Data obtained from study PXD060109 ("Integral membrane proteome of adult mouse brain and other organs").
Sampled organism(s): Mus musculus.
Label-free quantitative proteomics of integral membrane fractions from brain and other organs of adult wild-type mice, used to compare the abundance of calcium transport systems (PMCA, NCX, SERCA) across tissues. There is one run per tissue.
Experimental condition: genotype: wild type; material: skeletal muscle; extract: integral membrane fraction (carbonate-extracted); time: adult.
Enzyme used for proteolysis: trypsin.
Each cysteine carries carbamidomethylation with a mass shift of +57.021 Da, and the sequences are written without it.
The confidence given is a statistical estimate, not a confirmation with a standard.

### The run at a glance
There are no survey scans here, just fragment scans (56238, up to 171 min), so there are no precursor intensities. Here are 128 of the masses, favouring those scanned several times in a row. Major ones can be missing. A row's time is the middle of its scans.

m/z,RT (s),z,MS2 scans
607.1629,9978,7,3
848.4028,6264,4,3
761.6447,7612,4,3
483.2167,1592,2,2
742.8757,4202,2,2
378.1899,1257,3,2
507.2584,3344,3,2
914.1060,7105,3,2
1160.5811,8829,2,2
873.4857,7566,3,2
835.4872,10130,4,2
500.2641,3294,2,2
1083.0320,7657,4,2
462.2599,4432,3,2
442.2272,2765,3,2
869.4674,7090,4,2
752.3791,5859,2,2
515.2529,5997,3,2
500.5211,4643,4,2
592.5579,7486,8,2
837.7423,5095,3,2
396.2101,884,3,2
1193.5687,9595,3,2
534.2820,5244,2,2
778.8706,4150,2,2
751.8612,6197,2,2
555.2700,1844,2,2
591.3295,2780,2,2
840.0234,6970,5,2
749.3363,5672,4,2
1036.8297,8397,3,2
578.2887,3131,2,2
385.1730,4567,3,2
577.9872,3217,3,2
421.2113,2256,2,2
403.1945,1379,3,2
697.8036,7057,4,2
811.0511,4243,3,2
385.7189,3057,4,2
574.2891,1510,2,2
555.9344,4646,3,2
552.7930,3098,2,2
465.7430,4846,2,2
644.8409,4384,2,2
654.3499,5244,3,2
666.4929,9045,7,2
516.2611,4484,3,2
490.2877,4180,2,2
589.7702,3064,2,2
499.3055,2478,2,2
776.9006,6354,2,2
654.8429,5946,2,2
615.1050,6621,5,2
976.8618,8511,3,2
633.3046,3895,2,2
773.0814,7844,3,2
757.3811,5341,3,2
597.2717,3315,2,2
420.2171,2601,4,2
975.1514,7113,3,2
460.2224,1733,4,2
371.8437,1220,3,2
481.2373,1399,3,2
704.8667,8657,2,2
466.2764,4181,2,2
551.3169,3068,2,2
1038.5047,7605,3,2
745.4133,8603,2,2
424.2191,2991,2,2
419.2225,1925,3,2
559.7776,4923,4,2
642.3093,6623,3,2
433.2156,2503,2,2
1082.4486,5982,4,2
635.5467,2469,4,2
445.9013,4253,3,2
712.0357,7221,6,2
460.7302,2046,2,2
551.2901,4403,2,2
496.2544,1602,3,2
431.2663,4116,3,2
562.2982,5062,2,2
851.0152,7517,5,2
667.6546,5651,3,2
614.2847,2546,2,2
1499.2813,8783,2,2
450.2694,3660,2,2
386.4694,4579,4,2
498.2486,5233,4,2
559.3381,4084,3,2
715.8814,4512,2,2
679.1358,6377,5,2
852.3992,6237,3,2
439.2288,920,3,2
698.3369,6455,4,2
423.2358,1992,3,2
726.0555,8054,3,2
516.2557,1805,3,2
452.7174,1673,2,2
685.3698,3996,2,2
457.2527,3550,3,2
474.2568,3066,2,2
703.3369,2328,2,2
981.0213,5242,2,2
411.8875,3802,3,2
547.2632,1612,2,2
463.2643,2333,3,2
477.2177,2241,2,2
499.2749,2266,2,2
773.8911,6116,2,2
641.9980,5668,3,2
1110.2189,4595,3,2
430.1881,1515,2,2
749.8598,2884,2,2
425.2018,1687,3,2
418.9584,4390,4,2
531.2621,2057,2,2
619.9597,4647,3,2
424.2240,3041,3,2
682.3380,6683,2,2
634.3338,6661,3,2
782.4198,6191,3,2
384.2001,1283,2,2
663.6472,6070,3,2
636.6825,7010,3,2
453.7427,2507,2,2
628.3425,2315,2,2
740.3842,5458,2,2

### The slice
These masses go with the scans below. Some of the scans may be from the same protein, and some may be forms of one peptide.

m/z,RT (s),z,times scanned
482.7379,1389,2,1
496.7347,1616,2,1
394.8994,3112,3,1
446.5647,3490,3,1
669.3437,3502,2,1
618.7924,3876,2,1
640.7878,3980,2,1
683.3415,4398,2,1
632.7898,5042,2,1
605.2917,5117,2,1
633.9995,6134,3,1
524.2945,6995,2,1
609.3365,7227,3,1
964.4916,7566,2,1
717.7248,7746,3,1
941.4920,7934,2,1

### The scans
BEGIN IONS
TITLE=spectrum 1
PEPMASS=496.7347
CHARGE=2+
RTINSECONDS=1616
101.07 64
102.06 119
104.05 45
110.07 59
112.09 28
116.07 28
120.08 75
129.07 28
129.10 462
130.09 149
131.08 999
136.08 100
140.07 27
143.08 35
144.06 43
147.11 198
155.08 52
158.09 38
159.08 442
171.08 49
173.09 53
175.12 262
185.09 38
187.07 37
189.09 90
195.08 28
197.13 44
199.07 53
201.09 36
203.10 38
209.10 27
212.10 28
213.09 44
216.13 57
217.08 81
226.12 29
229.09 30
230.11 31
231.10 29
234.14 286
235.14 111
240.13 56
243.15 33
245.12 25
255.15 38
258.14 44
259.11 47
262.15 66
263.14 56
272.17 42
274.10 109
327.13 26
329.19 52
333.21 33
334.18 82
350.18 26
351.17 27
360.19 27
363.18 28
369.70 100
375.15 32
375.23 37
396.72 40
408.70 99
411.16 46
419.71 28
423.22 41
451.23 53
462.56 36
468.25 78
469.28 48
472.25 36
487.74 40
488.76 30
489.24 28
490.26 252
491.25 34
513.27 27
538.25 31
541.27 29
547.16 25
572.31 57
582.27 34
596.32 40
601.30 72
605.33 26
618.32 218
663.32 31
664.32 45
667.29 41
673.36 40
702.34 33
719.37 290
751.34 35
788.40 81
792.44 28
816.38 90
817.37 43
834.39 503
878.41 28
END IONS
Ranking:
* SADTQS(fo)ISR | 90%
Source protein: Glycerol-3-phosphate dehydrogenase, mitochondrial (Gpd2, Q64521)
What each peak is: imm(Q) = 101.07, imm(R-NH3) = 112.09, a2 = 131.08, y1-NH3 = 158.09, b2 = 159.08, y1 = 175.12, internal AD = 187.07, internal DT-CO = 189.09, internal DT-H2O = 199.07, internal TQ-H2O = 212.10, internal DT = 217.08, internal TQ = 230.11, y2-NH3 = 245.12, y2 = 262.15, b3 = 274.10, y6++ = 360.19, b4 = 375.15, y3 = 375.23, y7-H2O++ = 408.70, y4-H2O = 472.25, y4 = 490.26, y5-NH3 = 601.30, y5 = 618.32, y6-NH3 = 702.34, y6 = 719.37, y7-H2O = 816.38, y7-NH3 = 817.37, y7 = 834.39

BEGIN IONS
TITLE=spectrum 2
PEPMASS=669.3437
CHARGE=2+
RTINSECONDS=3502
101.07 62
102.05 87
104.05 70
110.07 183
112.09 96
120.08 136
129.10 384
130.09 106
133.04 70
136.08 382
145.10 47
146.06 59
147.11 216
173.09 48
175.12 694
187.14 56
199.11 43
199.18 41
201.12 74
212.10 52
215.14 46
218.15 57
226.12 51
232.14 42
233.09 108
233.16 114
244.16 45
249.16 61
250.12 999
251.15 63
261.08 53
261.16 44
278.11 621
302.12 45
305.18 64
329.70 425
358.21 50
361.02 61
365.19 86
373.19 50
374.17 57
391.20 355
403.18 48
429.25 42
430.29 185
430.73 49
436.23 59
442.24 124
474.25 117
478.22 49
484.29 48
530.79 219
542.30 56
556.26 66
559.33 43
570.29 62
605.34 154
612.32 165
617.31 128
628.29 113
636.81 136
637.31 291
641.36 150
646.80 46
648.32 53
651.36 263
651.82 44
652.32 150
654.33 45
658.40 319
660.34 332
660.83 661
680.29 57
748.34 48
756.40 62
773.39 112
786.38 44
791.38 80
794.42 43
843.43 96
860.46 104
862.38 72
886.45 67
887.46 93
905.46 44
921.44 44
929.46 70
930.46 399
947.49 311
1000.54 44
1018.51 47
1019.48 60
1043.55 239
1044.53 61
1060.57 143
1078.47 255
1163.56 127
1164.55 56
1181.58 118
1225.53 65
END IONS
Ranking:
* NYLSSDVEVRR | 99%
Source protein: Glycerol-3-phosphate dehydrogenase, mitochondrial (Gpd2, Q64521)
What each peak is: imm(E) = 102.05, imm(R-NH3) = 112.09, imm(Y) = 136.08, y1 = 175.12, internal LS = 201.12, a2 = 250.12, b2-NH3 = 261.08, b2 = 278.11, y5++ = 329.70, b3-H2O = 373.19, b3-NH3 = 374.17, b3 = 391.20, y3 = 430.29, y7++ = 430.73, y8++ = 474.25, b4 = 478.22, internal VEVR = 484.29, y9++ = 530.79, y4 = 559.33, y10++ = 612.32, y5 = 658.40, p-H2O++ = 660.34, p-NH3++ = 660.83, b6 = 680.29, y6-NH3 = 756.40, y7-NH3 = 843.43, y7 = 860.46, y8-NH3 = 930.46, y8 = 947.49, y9-NH3 = 1043.55, y9 = 1060.57, b10 = 1163.56

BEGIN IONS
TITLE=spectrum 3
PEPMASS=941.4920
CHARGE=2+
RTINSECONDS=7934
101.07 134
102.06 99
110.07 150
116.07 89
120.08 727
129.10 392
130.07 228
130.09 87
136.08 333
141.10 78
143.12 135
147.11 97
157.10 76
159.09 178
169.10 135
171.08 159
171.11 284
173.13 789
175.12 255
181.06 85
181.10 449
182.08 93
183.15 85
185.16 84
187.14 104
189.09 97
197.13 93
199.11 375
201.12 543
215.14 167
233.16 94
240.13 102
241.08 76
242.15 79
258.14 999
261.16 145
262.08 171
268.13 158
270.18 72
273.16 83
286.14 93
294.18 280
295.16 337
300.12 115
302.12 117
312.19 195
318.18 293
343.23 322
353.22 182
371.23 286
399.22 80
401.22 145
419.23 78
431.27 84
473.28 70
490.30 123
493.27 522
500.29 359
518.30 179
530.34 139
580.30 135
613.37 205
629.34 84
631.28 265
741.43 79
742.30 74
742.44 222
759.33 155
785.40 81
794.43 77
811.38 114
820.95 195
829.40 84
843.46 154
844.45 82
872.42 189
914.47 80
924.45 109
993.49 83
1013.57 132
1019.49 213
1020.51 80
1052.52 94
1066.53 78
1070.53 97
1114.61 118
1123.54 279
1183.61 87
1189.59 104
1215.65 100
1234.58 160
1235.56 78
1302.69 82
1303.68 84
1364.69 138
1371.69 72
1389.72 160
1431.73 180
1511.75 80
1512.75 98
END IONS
Ranking:
* TVGLFLQGGKDWSPTLY | 99%
Source protein: Glycerol-3-phosphate dehydrogenase, mitochondrial (Gpd2, Q64521)
What each peak is: imm(Q) = 101.07, imm(F) = 120.08, internal VG-CO = 129.10, imm(Y) = 136.08, internal GL-CO = 143.12, internal VG = 157.10, imm(W) = 159.09, internal GL = 171.11, a2 = 173.13, internal PT-H2O = 181.10, y1 = 182.08, internal TL-CO = 187.14, internal TL-H2O = 197.13, internal PT = 199.11, b2 = 201.12, internal TL = 215.14, internal LF-CO = 233.16, b3-H2O = 240.13, internal LQ = 242.15, b3 = 258.14, internal LF = 261.16, internal SPT-H2O = 268.13, internal VGL = 270.18, internal SPT = 286.14, internal PTL-H2O = 294.18, y2 = 295.16, internal PTL = 312.19, internal GLF = 318.18, a4 = 343.23, b4-H2O = 353.22, b4 = 371.23, internal SPTL = 399.22, internal GLFL = 431.27, a5 = 490.30, y4 = 493.27, b5-H2O = 500.29, b5 = 518.30, y5 = 580.30, b6-H2O = 613.37, b7-H2O = 741.43, b15-H2O++ = 785.40, y9 = 1066.53, y10 = 1123.54, y11-NH3 = 1234.58, b12 = 1302.69, b12 iso1 = 1303.68, y12 = 1364.69, b13-H2O = 1371.69, b13 = 1389.72, y13 = 1511.75, y13 iso1 = 1512.75

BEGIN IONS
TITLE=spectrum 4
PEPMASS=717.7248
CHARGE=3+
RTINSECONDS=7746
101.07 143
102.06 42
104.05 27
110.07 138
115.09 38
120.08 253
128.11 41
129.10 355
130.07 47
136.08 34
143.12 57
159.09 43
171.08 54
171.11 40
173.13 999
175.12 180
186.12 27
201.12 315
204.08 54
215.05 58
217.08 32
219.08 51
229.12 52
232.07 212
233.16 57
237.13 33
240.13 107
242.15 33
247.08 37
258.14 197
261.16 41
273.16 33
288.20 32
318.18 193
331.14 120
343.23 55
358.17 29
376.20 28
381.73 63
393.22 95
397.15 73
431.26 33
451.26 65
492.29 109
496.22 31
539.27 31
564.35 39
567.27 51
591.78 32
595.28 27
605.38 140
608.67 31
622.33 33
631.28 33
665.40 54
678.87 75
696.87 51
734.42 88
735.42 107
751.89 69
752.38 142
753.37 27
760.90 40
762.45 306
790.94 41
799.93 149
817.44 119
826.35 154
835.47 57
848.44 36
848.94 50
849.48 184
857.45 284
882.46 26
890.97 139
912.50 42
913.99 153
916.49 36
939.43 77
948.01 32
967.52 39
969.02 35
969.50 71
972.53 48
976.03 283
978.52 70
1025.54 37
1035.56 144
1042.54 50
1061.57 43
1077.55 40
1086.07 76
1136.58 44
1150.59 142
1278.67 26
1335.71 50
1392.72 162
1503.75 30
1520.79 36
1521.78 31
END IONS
Against scan 3, the neutral mass is about 269.18 Da heavier. Recurring here: that scan's b2 and b3. Shifted by that mass: that scan's y1 to 451.26 (y3 here), y2 to 564.35 (y4 here), y4 to 762.45 (y6 here), y5 to 849.48 (y7 here), y9 to 1335.71 (y11 here).
Ranking:
* TVGLFLQGGKDWSPTLYIR | 99%
Source protein: Glycerol-3-phosphate dehydrogenase, mitochondrial (Gpd2, Q64521)
What each peak is: imm(Q) = 101.07, imm(F) = 120.08, imm(Y) = 136.08, internal GL-CO = 143.12, imm(W) = 159.09, internal GL = 171.11, a2 = 173.13, y1 = 175.12, internal GK = 186.12, b2 = 201.12, internal LF-CO = 233.16, b3-H2O = 240.13, internal LQ = 242.15, b3 = 258.14, internal LF = 261.16, y2 = 288.20, internal GLF = 318.18, y6++ = 381.73, internal GLFL = 431.26, y3 = 451.26, y4 = 564.35, y5 = 665.40, y12++ = 696.87, y13-H2O++ = 751.89, y13-NH3++ = 752.38, y13++ = 760.90, y6 = 762.45, y14++ = 817.44, y7 = 849.48, y15-NH3++ = 882.46, y15++ = 890.97, y17-NH3++ = 967.52, y17++ = 976.03, y8 = 1035.56, y9 = 1150.59, y10 = 1278.67, y11 = 1335.71, y12 = 1392.72, y13-NH3 = 1503.75, y13 = 1520.79
Probable co-eluting peptide: ACVVHGSDLKDMTSEQLDEILRDHTEIVFAR/5 at m/z 717.76, with b2 = 232.07, b3 = 331.14, y3 = 393.22, y4 = 492.29, b5 = 567.27, y5 = 605.38, y6 = 734.42, b8 = 826.35, y7 = 835.47, b9 = 939.43, y8 = 972.53

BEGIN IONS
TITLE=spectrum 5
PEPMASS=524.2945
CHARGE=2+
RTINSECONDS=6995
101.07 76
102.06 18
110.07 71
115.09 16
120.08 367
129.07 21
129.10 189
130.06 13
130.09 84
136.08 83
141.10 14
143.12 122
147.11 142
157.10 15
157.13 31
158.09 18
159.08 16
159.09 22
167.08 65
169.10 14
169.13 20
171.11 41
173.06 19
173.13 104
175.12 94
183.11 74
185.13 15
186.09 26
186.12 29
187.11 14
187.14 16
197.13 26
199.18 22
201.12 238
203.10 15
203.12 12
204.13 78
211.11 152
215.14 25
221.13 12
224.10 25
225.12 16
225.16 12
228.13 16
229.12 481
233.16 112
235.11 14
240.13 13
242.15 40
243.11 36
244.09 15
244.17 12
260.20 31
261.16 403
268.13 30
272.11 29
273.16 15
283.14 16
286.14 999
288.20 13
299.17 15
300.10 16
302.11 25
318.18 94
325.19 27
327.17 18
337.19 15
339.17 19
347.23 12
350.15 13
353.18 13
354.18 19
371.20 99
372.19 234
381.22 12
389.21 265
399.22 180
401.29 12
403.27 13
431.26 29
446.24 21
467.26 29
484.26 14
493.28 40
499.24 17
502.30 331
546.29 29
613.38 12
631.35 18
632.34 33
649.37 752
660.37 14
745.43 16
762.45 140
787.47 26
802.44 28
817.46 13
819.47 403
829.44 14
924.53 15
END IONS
Ranking:
* (fo)-TVGLFLQGGK | 75%
* T(fo)VGLFLQGGK | 10%
Source protein: Glycerol-3-phosphate dehydrogenase, mitochondrial (Gpd2, Q64521)
What each peak is for the first candidate: imm(Q) = 101.07, a1 = 102.06, imm(F) = 120.08, y1-H2O = 129.10, y1-NH3 = 130.09, internal GL-CO = 143.12, y1 = 147.11, internal VG = 157.10, internal QG-CO = 158.09, internal GL = 171.11, internal QG = 186.09, y2-H2O = 186.12, y2-NH3 = 187.11, a2 = 201.12, y2 = 204.13, b2-H2O = 211.11, b2 = 229.12, internal LQ = 242.15, internal QGG = 243.11, y3 = 261.16, b3-H2O = 268.13, b3 = 286.14, internal LQG = 299.17, internal GLF = 318.18, y6++ = 325.19, y4-NH3 = 372.19, b4-H2O = 381.22, y4 = 389.21, b4 = 399.22, internal GLFL = 431.26, internal FLQG = 446.24, y5 = 502.30, b5 = 546.29, y6-NH3 = 632.34, y6 = 649.37, y7-NH3 = 745.43, y7 = 762.45, y8-NH3 = 802.44, y8 = 819.47

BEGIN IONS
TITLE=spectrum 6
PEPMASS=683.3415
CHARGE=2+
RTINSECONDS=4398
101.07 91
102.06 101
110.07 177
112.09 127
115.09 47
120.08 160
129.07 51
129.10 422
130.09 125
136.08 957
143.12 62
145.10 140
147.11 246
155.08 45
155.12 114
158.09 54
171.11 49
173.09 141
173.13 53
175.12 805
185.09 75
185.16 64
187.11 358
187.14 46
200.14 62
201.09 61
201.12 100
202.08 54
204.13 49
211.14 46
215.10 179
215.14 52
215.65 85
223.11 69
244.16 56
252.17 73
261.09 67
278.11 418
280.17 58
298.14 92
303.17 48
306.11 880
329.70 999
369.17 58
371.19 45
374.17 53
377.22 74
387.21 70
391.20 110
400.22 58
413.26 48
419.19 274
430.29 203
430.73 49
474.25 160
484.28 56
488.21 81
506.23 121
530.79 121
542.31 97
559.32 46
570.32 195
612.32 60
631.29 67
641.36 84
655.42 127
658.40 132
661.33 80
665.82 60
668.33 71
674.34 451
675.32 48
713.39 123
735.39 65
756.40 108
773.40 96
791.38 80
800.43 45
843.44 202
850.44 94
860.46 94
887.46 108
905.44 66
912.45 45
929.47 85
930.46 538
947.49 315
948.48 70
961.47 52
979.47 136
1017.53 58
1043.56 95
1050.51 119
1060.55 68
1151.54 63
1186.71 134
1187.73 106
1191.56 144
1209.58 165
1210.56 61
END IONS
Against scan 2, this peptide measures about 28.00 Da heavier. Recurring here: scan 2's y5, y5++, y7, y7++, y8, y8++, y9++ and y10++. Shifted by that mass: that scan's b2 to 306.11, b3 to 419.19, b4 to 506.23, b10 to 1191.56.
Ranking:
* (fo)-NYLSSDVEVRR | 90%
Source protein: Glycerol-3-phosphate dehydrogenase, mitochondrial (Gpd2, Q64521)
What each peak is: imm(E) = 102.06, imm(R-NH3) = 112.09, imm(Y) = 136.08, y1-NH3 = 158.09, internal LS-CO = 173.13, y1 = 175.12, internal DV-CO = 187.11, internal LS = 201.12, internal DV = 215.10, a2 = 278.11, b2 = 306.11, y5++ = 329.70, y6++ = 387.21, a3 = 391.20, y3-NH3 = 413.26, b3 = 419.19, y3 = 430.29, y7++ = 430.73, y8++ = 474.25, b4-H2O = 488.21, b4 = 506.23, y9++ = 530.79, y4-NH3 = 542.31, y4 = 559.32, y10++ = 612.32, y5 = 658.40, p-H2O++ = 674.34, y6-NH3 = 756.40, y7-NH3 = 843.44, y7 = 860.46, y8-H2O = 929.47, y8-NH3 = 930.46, y8 = 947.49, y9-NH3 = 1043.56, b10 = 1191.56

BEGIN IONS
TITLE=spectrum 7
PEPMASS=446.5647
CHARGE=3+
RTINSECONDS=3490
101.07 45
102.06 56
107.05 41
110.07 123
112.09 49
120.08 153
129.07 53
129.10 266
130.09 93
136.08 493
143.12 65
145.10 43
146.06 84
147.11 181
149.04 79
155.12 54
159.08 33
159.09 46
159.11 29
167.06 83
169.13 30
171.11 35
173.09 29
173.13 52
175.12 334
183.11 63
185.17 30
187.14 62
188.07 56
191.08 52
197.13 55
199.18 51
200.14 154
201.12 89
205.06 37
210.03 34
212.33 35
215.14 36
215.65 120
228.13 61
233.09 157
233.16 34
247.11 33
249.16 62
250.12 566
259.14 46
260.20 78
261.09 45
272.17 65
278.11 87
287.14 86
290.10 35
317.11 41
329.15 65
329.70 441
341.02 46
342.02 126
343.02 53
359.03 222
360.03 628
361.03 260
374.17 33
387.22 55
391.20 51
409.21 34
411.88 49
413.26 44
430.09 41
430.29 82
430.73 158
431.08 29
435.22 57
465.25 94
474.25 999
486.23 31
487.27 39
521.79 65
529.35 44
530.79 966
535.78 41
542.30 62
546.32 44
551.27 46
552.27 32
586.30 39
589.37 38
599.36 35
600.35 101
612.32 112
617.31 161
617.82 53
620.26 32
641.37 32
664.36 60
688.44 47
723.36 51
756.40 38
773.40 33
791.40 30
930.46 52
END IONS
The same neutral mass as scan 2, in a different charge state and at about the same time. Shared peaks include scan 2's b3, y1, y3, y5++, y7++, y8++, y9++ and y10++.
Ranking:
* NYLSSDVEVRR | 99%
Source protein: Glycerol-3-phosphate dehydrogenase, mitochondrial (Gpd2, Q64521)
What each peak is: imm(E) = 102.06, imm(R-NH3) = 112.09, imm(Y) = 136.08, internal LS-CO = 173.13, y1 = 175.12, internal LS-H2O = 183.11, internal LS = 201.12, y3++ = 215.65, a2 = 250.12, b2-NH3 = 261.09, b2 = 278.11, internal SSD = 290.10, y5++ = 329.70, b3-NH3 = 374.17, y6++ = 387.22, b3 = 391.20, y3-NH3 = 413.26, y3 = 430.29, y7++ = 430.73, y8++ = 474.25, y9-H2O++ = 521.79, y9++ = 530.79, y4-NH3 = 542.30, y10++ = 612.32, y5-NH3 = 641.37, y6-NH3 = 756.40, y8-NH3 = 930.46

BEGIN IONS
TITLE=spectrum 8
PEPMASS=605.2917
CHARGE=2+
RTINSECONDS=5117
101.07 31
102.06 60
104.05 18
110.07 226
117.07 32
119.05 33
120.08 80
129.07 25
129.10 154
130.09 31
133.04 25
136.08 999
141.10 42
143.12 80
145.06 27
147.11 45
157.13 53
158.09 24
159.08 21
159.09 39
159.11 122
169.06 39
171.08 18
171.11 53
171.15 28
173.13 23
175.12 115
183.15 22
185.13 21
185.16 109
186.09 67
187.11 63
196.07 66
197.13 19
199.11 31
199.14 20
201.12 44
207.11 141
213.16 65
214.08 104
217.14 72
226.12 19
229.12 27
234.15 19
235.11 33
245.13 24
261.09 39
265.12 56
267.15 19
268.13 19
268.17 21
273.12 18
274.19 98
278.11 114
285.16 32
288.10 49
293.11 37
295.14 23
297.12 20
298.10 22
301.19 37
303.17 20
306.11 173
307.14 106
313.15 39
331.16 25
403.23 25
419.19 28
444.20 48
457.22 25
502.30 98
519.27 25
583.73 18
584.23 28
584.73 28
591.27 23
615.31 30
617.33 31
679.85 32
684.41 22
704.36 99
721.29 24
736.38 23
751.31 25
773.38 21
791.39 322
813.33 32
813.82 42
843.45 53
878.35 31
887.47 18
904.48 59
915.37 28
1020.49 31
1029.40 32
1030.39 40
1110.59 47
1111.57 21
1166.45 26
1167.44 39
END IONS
Relative to scan 6, the neutral mass is about 156.10 Da lighter. The peaks in common include that scan's b2, b3 and y1. Moved by the same mass: that scan's y3 to 274.19 (y2 here), y4 to 403.23 (y3 here), y5 to 502.30 (y4 here), y7 to 704.36 (y6 here), y8 to 791.39 (y7 here).
Ranking:
* (fo)-NYLSSDVEVR | 85%
Source protein: Glycerol-3-phosphate dehydrogenase, mitochondrial (Gpd2, Q64521)
What each peak is: imm(E) = 102.06, imm(Y) = 136.08, y1-NH3 = 158.09, y1 = 175.12, y2 = 274.19, a2 = 278.11, b2-H2O = 288.10, b2 = 306.11, y3 = 403.23, b3 = 419.19, y4 = 502.30, y5 = 617.33, y6 = 704.36, y7-H2O = 773.38, y7 = 791.39, y8 = 904.48

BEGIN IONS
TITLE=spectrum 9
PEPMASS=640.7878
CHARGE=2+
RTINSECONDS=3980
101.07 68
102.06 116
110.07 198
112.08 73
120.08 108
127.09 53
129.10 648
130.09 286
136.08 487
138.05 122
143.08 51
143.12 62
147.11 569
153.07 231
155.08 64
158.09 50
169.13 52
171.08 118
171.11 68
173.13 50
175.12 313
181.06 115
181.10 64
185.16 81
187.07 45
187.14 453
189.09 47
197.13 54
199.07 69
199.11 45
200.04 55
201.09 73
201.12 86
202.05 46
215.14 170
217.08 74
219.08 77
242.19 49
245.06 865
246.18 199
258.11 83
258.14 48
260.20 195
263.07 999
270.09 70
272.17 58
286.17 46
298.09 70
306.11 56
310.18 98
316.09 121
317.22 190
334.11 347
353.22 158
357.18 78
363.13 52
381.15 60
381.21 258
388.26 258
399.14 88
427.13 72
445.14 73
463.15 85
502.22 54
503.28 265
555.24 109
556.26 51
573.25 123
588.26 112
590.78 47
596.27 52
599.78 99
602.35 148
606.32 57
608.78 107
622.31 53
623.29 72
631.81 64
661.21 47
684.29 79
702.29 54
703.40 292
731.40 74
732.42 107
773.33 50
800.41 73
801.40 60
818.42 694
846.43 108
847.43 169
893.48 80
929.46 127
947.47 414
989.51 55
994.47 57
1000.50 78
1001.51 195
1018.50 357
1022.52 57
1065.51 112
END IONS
Ranking:
* (fo)-SM(ox)AEDTVDAAVK | 75%
* S(fo)M(ox)AEDTVDAAVK | 15%
Source protein: Glycerol-3-phosphate dehydrogenase, mitochondrial (Gpd2, Q64521)
What each peak is for the first candidate: imm(E) = 102.06, y1-H2O = 129.10, y1-NH3 = 130.09, internal AA = 143.08, internal AV-CO = 143.12, y1 = 147.11, internal AV = 171.11, internal TV-CO = 173.13, internal DA = 187.07, internal DT-CO = 189.09, b2-CH4SO = 199.07, internal AE = 201.09, internal TV = 201.12, internal DT = 217.08, internal M(ox)A = 219.08, b2-H2O = 245.06, y2 = 246.18, internal DAA = 258.11, b2 = 263.07, a3 = 306.11, b3-H2O = 316.09, y3 = 317.22, b3 = 334.11, internal VDAA = 357.18, y4 = 388.26, b4-H2O = 445.14, b4 = 463.15, y5 = 503.28, y6 = 602.35, p-CH4SO++ = 608.78, b6-H2O = 661.21, y7 = 703.40, y8-H2O = 800.41, y8-NH3 = 801.40, y8 = 818.42, y9-H2O = 929.46, y9 = 947.47, y10-H2O = 1000.50, y10 = 1018.50

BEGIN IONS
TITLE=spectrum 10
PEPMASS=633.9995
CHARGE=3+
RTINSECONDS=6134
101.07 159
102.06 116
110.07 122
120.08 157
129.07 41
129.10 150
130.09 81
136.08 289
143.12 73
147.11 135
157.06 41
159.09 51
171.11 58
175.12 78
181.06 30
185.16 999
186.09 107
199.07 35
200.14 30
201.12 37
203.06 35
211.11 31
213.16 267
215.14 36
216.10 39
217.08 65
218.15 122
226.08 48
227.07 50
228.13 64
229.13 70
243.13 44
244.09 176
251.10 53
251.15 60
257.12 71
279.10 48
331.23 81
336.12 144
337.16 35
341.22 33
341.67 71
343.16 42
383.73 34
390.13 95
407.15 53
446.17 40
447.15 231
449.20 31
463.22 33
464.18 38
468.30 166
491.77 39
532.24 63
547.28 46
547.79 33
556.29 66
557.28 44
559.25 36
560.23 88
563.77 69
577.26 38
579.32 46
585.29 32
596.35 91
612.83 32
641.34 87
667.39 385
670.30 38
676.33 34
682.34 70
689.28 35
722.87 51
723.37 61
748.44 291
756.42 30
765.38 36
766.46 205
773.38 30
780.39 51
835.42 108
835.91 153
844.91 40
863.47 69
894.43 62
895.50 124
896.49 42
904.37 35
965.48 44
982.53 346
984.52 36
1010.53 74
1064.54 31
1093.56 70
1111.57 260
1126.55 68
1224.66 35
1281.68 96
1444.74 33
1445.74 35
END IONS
Ranking:
* LVQDYGLESEVAQHLAK | 99%
Source protein: Glycerol-3-phosphate dehydrogenase, mitochondrial (Gpd2, Q64521)
What each peak is: imm(Q) = 101.07, imm(E) = 102.06, imm(H) = 110.07, y1-H2O = 129.10, y1-NH3 = 130.09, imm(Y) = 136.08, internal GL-CO = 143.12, y1 = 147.11, internal GL = 171.11, a2 = 185.16, internal ES-H2O = 199.07, y2-H2O = 200.14, y2-NH3 = 201.12, b2 = 213.16, internal LE-CO = 215.14, internal QD-CO = 216.10, internal ES = 217.08, y2 = 218.15, internal VQ = 228.13, internal LE = 243.13, internal QD = 244.09, internal DY-CO = 251.10, internal HL = 251.15, internal DY = 279.10, y3 = 331.23, internal DYG = 336.12, internal AQH = 337.16, b3 = 341.22, internal VQD = 343.16, y7++ = 383.73, internal QDY = 407.15, internal DYGL = 449.20, internal YGLE = 463.22, internal QDYG = 464.18, y4 = 468.30, y9++ = 491.77, y10-H2O++ = 547.28, y10++ = 556.29, y5-NH3 = 579.32, y5 = 596.35, y11++ = 612.83, y12++ = 641.34, y6 = 667.39, b6 = 676.33, y13++ = 722.87, y13++ iso1 = 723.37, y7 = 766.46, y14++ = 780.39, y15-H2O++ = 835.42, y15-NH3++ = 835.91, y8 = 895.50, y9 = 982.53, y10-H2O = 1093.56, y10 = 1111.57, y11 = 1224.66, y12 = 1281.68, y13 = 1444.74, y13 iso1 = 1445.74

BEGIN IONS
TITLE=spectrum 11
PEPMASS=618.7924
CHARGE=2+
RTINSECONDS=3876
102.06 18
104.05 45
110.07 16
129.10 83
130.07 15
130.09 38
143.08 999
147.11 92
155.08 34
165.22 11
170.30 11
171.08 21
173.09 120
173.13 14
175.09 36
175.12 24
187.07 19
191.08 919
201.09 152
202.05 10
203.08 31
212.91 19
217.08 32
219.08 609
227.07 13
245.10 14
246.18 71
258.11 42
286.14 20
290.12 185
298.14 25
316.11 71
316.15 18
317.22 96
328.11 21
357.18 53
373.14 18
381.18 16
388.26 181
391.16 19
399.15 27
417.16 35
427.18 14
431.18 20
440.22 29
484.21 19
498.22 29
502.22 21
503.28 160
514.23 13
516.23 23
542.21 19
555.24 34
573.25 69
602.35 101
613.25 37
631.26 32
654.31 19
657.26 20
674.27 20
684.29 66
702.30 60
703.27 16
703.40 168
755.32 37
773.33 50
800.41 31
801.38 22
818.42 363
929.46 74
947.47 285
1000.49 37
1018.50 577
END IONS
Ranking:
* SMAEDTVDAAVK | 99%
Source protein: Glycerol-3-phosphate dehydrogenase, mitochondrial (Gpd2, Q64521)
What each peak is: imm(E) = 102.06, imm(M) = 104.05, y1-H2O = 129.10, y1-NH3 = 130.09, internal AA = 143.08, y1 = 147.11, internal AE-CO = 173.09, internal MA-CO = 175.09, internal DA = 187.07, a2 = 191.08, internal AE = 201.09, internal MA = 203.08, internal DT = 217.08, b2 = 219.08, y2 = 246.18, internal DAA = 258.11, internal VDA = 286.14, b3 = 290.12, internal DTV-H2O = 298.14, internal AED = 316.11, internal DTV = 316.15, y3 = 317.22, internal VDAA = 357.18, y4 = 388.26, internal AEDT = 417.16, internal DTVD = 431.18, y5 = 503.28, y6 = 602.35, y7 = 703.40, y8-H2O = 800.41, y8 = 818.42, y9-H2O = 929.46, y9 = 947.47, y10-H2O = 1000.49, y10 = 1018.50

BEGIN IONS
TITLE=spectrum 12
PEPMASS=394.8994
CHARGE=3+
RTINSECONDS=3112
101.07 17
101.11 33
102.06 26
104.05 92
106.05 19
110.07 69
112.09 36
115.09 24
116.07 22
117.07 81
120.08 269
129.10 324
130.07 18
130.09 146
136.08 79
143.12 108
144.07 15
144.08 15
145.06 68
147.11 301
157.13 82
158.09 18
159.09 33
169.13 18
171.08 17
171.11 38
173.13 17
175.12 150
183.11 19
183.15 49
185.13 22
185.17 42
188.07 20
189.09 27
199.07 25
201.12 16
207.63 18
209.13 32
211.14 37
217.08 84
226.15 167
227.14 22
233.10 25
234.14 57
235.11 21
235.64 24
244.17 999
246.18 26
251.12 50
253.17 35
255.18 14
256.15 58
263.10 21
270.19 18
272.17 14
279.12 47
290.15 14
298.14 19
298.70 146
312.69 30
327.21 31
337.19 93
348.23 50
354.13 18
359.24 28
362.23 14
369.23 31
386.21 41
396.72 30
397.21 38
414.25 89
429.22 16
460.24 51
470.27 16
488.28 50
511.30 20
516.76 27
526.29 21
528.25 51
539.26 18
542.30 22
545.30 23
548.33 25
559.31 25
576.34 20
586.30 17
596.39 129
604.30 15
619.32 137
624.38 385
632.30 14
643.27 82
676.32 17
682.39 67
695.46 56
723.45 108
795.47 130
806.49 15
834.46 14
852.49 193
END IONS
Ranking:
* SGIRPLVTDPK | 99%
Source protein: Glycerol-3-phosphate dehydrogenase, mitochondrial (Gpd2, Q64521)
What each peak is: imm(K) = 101.11, imm(R-NH3) = 112.09, a2 = 117.07, y1-H2O = 129.10, y1-NH3 = 130.09, b2 = 145.06, y1 = 147.11, b4++ = 207.63, y2-H2O = 226.15, y2-NH3 = 227.14, y2 = 244.17, b5++ = 256.15, b6++ = 312.69, internal GIR = 327.21, b7++ = 362.23, b4 = 414.25, y4 = 460.24, b9++ = 470.27, b5 = 511.30, internal PLVTD = 526.29, y10++ = 548.33, y5 = 559.31, a6 = 596.39, b6 = 624.38, a7 = 695.46, b7 = 723.45, b8-H2O = 806.49

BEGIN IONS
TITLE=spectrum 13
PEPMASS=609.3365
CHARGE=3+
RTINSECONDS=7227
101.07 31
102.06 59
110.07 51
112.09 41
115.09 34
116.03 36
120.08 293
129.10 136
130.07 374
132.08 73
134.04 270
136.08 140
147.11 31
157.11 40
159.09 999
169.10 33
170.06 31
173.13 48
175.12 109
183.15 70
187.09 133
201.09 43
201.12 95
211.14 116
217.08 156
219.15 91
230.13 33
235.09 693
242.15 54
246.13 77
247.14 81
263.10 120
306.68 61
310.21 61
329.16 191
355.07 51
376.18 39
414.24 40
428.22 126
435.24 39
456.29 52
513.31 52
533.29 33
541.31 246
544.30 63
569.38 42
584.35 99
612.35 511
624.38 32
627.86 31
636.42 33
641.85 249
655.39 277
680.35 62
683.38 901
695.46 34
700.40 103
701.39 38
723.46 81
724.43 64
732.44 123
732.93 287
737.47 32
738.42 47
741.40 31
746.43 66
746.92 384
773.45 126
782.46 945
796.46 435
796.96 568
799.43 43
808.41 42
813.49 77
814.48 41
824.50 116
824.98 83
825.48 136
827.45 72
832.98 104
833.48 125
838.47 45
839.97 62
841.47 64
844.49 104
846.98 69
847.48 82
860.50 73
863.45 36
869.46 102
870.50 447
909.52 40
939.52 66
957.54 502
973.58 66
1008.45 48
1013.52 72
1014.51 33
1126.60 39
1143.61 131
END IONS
Ranking:
* RGDVLAAWSGIRPLVTD | 99%
Source protein: Glycerol-3-phosphate dehydrogenase, mitochondrial (Gpd2, Q64521)
What each peak is: imm(R-NH3) = 112.09, y1-H2O = 116.03, y1 = 134.04, imm(W) = 159.09, internal VT-CO = 173.13, internal PL-CO = 183.15, internal VT = 201.12, internal PL = 211.14, y2-H2O = 217.08, y2 = 235.09, b6++ = 306.68, internal PLV = 310.21, b3 = 329.16, internal SGIR = 414.24, b4 = 428.22, b8++ = 435.24, a5 = 513.31, b5 = 541.31, y5 = 544.30, a6 = 584.35, b6 = 612.35, b12++ = 641.85, a7 = 655.39, b7 = 683.38, y6 = 700.40, b14-NH3++ = 738.42, b14++ = 746.92, b15++ = 796.46, b15++ iso1 = 796.96, b16-NH3++ = 838.47, a8 = 841.47, b16++ = 846.98, b16++ iso1 = 847.48, b8 = 869.46, y8 = 870.50, y9-H2O = 939.52, y9 = 957.54, b10 = 1013.52, b11 = 1126.60, y10 = 1143.61

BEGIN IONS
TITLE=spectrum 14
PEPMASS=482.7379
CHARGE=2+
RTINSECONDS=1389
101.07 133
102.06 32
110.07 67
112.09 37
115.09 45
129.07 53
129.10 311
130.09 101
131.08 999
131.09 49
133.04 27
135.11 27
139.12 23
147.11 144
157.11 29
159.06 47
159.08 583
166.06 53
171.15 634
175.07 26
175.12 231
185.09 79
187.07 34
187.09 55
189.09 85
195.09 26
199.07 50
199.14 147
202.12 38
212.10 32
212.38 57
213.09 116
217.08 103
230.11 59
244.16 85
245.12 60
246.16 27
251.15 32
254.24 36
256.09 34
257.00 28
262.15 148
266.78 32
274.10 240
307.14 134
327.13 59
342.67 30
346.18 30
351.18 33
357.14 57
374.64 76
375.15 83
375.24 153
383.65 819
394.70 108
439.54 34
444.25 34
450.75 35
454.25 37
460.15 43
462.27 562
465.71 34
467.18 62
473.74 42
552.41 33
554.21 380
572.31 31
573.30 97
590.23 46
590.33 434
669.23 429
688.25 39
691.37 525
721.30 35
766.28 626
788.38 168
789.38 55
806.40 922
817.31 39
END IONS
Against scan 1, this peptide measures about 27.99 Da lighter. Shared peaks include that scan's b2, b3, b4, y1, y2 and y3. Shifted by that mass: scan 1's y4 to 462.27, y5 to 590.33, y6 to 691.37, y7 to 806.40.
Ranking:
* SADTQSISR | 99%
Source protein: Glycerol-3-phosphate dehydrogenase, mitochondrial (Gpd2, Q64521)
What each peak is: imm(Q) = 101.07, imm(R-NH3) = 112.09, a2 = 131.08, y1-H2O = 157.11, b2 = 159.08, y1 = 175.12, internal AD = 187.07, internal DT-CO = 189.09, internal DT-H2O = 199.07, internal TQ-CO = 202.12, internal TQ-H2O = 212.10, internal DT = 217.08, internal TQ = 230.11, y2-NH3 = 245.12, b3-H2O = 256.09, y2 = 262.15, b3 = 274.10, b4-H2O = 357.14, b4 = 375.15, y3 = 375.24, y7-H2O++ = 394.70, y4-H2O = 444.25, y4 = 462.27, y5-H2O = 572.31, y5-NH3 = 573.30, y5 = 590.33, y6 = 691.37, y7-H2O = 788.38, y7-NH3 = 789.38, y7 = 806.40

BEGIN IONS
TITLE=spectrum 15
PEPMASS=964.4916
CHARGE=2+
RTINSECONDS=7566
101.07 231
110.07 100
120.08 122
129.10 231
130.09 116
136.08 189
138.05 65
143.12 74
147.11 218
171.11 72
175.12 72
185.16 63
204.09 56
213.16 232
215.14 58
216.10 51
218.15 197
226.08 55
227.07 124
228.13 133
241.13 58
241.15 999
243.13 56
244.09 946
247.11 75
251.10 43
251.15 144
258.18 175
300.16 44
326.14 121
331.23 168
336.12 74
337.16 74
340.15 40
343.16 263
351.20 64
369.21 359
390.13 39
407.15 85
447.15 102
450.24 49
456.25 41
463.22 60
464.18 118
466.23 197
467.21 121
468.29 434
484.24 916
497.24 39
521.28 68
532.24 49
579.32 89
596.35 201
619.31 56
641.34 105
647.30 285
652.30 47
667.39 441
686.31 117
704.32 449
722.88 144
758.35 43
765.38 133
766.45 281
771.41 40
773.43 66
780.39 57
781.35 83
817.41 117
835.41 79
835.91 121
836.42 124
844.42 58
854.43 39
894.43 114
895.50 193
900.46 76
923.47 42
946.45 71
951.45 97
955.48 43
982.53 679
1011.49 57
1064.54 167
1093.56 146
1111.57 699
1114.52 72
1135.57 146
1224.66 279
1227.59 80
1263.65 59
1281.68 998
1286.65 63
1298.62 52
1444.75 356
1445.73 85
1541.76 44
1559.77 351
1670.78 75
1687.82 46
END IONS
Compared with scan 10, this peptide measures about 27.99 Da heavier. The peaks in common include scan 10's y9, y10, y11, y12, y12++, y13, y13++ and y14++. Shifted by that mass: that scan's b2 to 241.15, b3 to 369.21, b6 to 704.32.
Ranking:
* (fo)-LVQDYGLESEVAQHLAK | 80%
Source protein: Glycerol-3-phosphate dehydrogenase, mitochondrial (Gpd2, Q64521), if the peptide is right
What each peak is: imm(Q) = 101.07, imm(H) = 110.07, y1-H2O = 129.10, y1-NH3 = 130.09, imm(Y) = 136.08, internal GL-CO = 143.12, y1 = 147.11, internal GL = 171.11, a2 = 213.16, internal LE-CO = 215.14, internal QD-CO = 216.10, y2 = 218.15, internal VQ = 228.13, b2 = 241.15, internal LE = 243.13, internal QD = 244.09, internal HL = 251.15, internal GLE = 300.16, y3 = 331.23, internal DYG = 336.12, internal AQH = 337.16, internal VQD = 343.16, b3-H2O = 351.20, b3 = 369.21, internal QDY = 407.15, internal AQHL = 450.24, a4 = 456.25, internal YGLE = 463.22, internal QDYG = 464.18, b4-H2O = 466.23, b4-NH3 = 467.21, y4 = 468.29, b4 = 484.24, y5-NH3 = 579.32, y5 = 596.35, a5 = 619.31, y12++ = 641.34, b5 = 647.30, y6 = 667.39, b6-H2O = 686.31, b6 = 704.32, y13++ = 722.88, y7 = 766.45, y14++ = 780.39, b7 = 817.41, y15-H2O++ = 835.41, y15-NH3++ = 835.91, y15++ = 844.42, y8 = 895.50, b8 = 946.45, p-H2O++ = 955.48, y9 = 982.53, y10-H2O = 1093.56, y10 = 1111.57, y11 = 1224.66, y12 = 1281.68, y13 = 1444.75, y14-H2O = 1541.76, y14 = 1559.77, y15 = 1687.82

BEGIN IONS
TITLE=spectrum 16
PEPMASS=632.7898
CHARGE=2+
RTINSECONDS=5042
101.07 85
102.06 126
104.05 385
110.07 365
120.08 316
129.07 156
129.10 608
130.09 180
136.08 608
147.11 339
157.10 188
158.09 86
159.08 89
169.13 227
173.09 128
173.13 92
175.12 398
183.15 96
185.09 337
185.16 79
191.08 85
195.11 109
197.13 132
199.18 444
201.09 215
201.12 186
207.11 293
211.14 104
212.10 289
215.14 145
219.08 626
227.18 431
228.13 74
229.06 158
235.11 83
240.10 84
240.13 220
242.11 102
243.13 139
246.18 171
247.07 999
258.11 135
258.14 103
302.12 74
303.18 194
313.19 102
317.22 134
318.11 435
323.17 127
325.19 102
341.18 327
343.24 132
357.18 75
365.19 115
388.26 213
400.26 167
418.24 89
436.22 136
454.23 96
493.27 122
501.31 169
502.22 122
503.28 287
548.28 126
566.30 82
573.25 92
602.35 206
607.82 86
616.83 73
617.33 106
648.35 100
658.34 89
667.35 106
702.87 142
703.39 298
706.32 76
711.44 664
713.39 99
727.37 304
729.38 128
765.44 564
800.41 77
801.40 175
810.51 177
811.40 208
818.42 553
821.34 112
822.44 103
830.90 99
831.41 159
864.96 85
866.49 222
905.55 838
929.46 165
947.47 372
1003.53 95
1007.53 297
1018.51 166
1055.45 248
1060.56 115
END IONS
Compared with scan 11, the neutral mass is about 27.99 Da heavier. Recurring here: that scan's y3, y4, y5, y6, y7, y8, y9 and y10. Shifted by that mass: that scan's b2 to 247.07, b3 to 318.11.
Ranking:
* (fo)-SMAEDTVDAAVK | 85%
* S(fo)MAEDTVDAAVK | 5%
Source protein: Glycerol-3-phosphate dehydrogenase, mitochondrial (Gpd2, Q64521)
What each peak is for the first candidate: imm(E) = 102.06, imm(M) = 104.05, y1-H2O = 129.10, y1-NH3 = 130.09, y1 = 147.11, a2 = 219.08, b2-H2O = 229.06, y2 = 246.18, b2 = 247.07, internal DAA = 258.11, y3 = 317.22, b3 = 318.11, internal VDAA = 357.18, y4 = 388.26, y5 = 503.28, y6 = 602.35, y7 = 703.39, y8-H2O = 800.41, y8-NH3 = 801.40, y8 = 818.42, y9-H2O = 929.46, y9 = 947.47, y10 = 1018.51

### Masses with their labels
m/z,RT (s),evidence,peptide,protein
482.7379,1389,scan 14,SADTQSISR,Gpd2
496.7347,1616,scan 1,SADTQS(fo)ISR,Gpd2
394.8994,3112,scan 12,SGIRPLVTDPK,Gpd2
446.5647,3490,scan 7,NYLSSDVEVRR,Gpd2
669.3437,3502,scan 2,NYLSSDVEVRR,Gpd2
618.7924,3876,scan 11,SMAEDTVDAAVK,Gpd2
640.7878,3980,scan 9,(fo)-SM(ox)AEDTVDAAVK (site uncertain),Gpd2
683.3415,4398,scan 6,(fo)-NYLSSDVEVRR,Gpd2
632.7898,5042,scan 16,(fo)-SMAEDTVDAAVK (site uncertain),Gpd2
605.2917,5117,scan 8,(fo)-NYLSSDVEVR,Gpd2
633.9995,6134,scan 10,LVQDYGLESEVAQHLAK,Gpd2
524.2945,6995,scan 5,(fo)-TVGLFLQGGK (site uncertain),Gpd2
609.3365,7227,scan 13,RGDVLAAWSGIRPLVTD,Gpd2
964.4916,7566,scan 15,(fo)-LVQDYGLESEVAQHLAK (uncertain),"Gpd2, if the peptide is right"
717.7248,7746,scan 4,TVGLFLQGGKDWSPTLYIR,Gpd2
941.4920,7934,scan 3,TVGLFLQGGKDWSPTLY,Gpd2

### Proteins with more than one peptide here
- Scans 1, 2, 3, 4, 5, 6, 7, 8, 9, 10, 11, 12, 13, 14 and 16: 10 peptides of Glycerol-3-phosphate dehydrogenase, mitochondrial (Gpd2, Q64521). These scans cover residues 381-418, 442-453 and 464-499 of its 727 residues. Scan 15 may belong here too.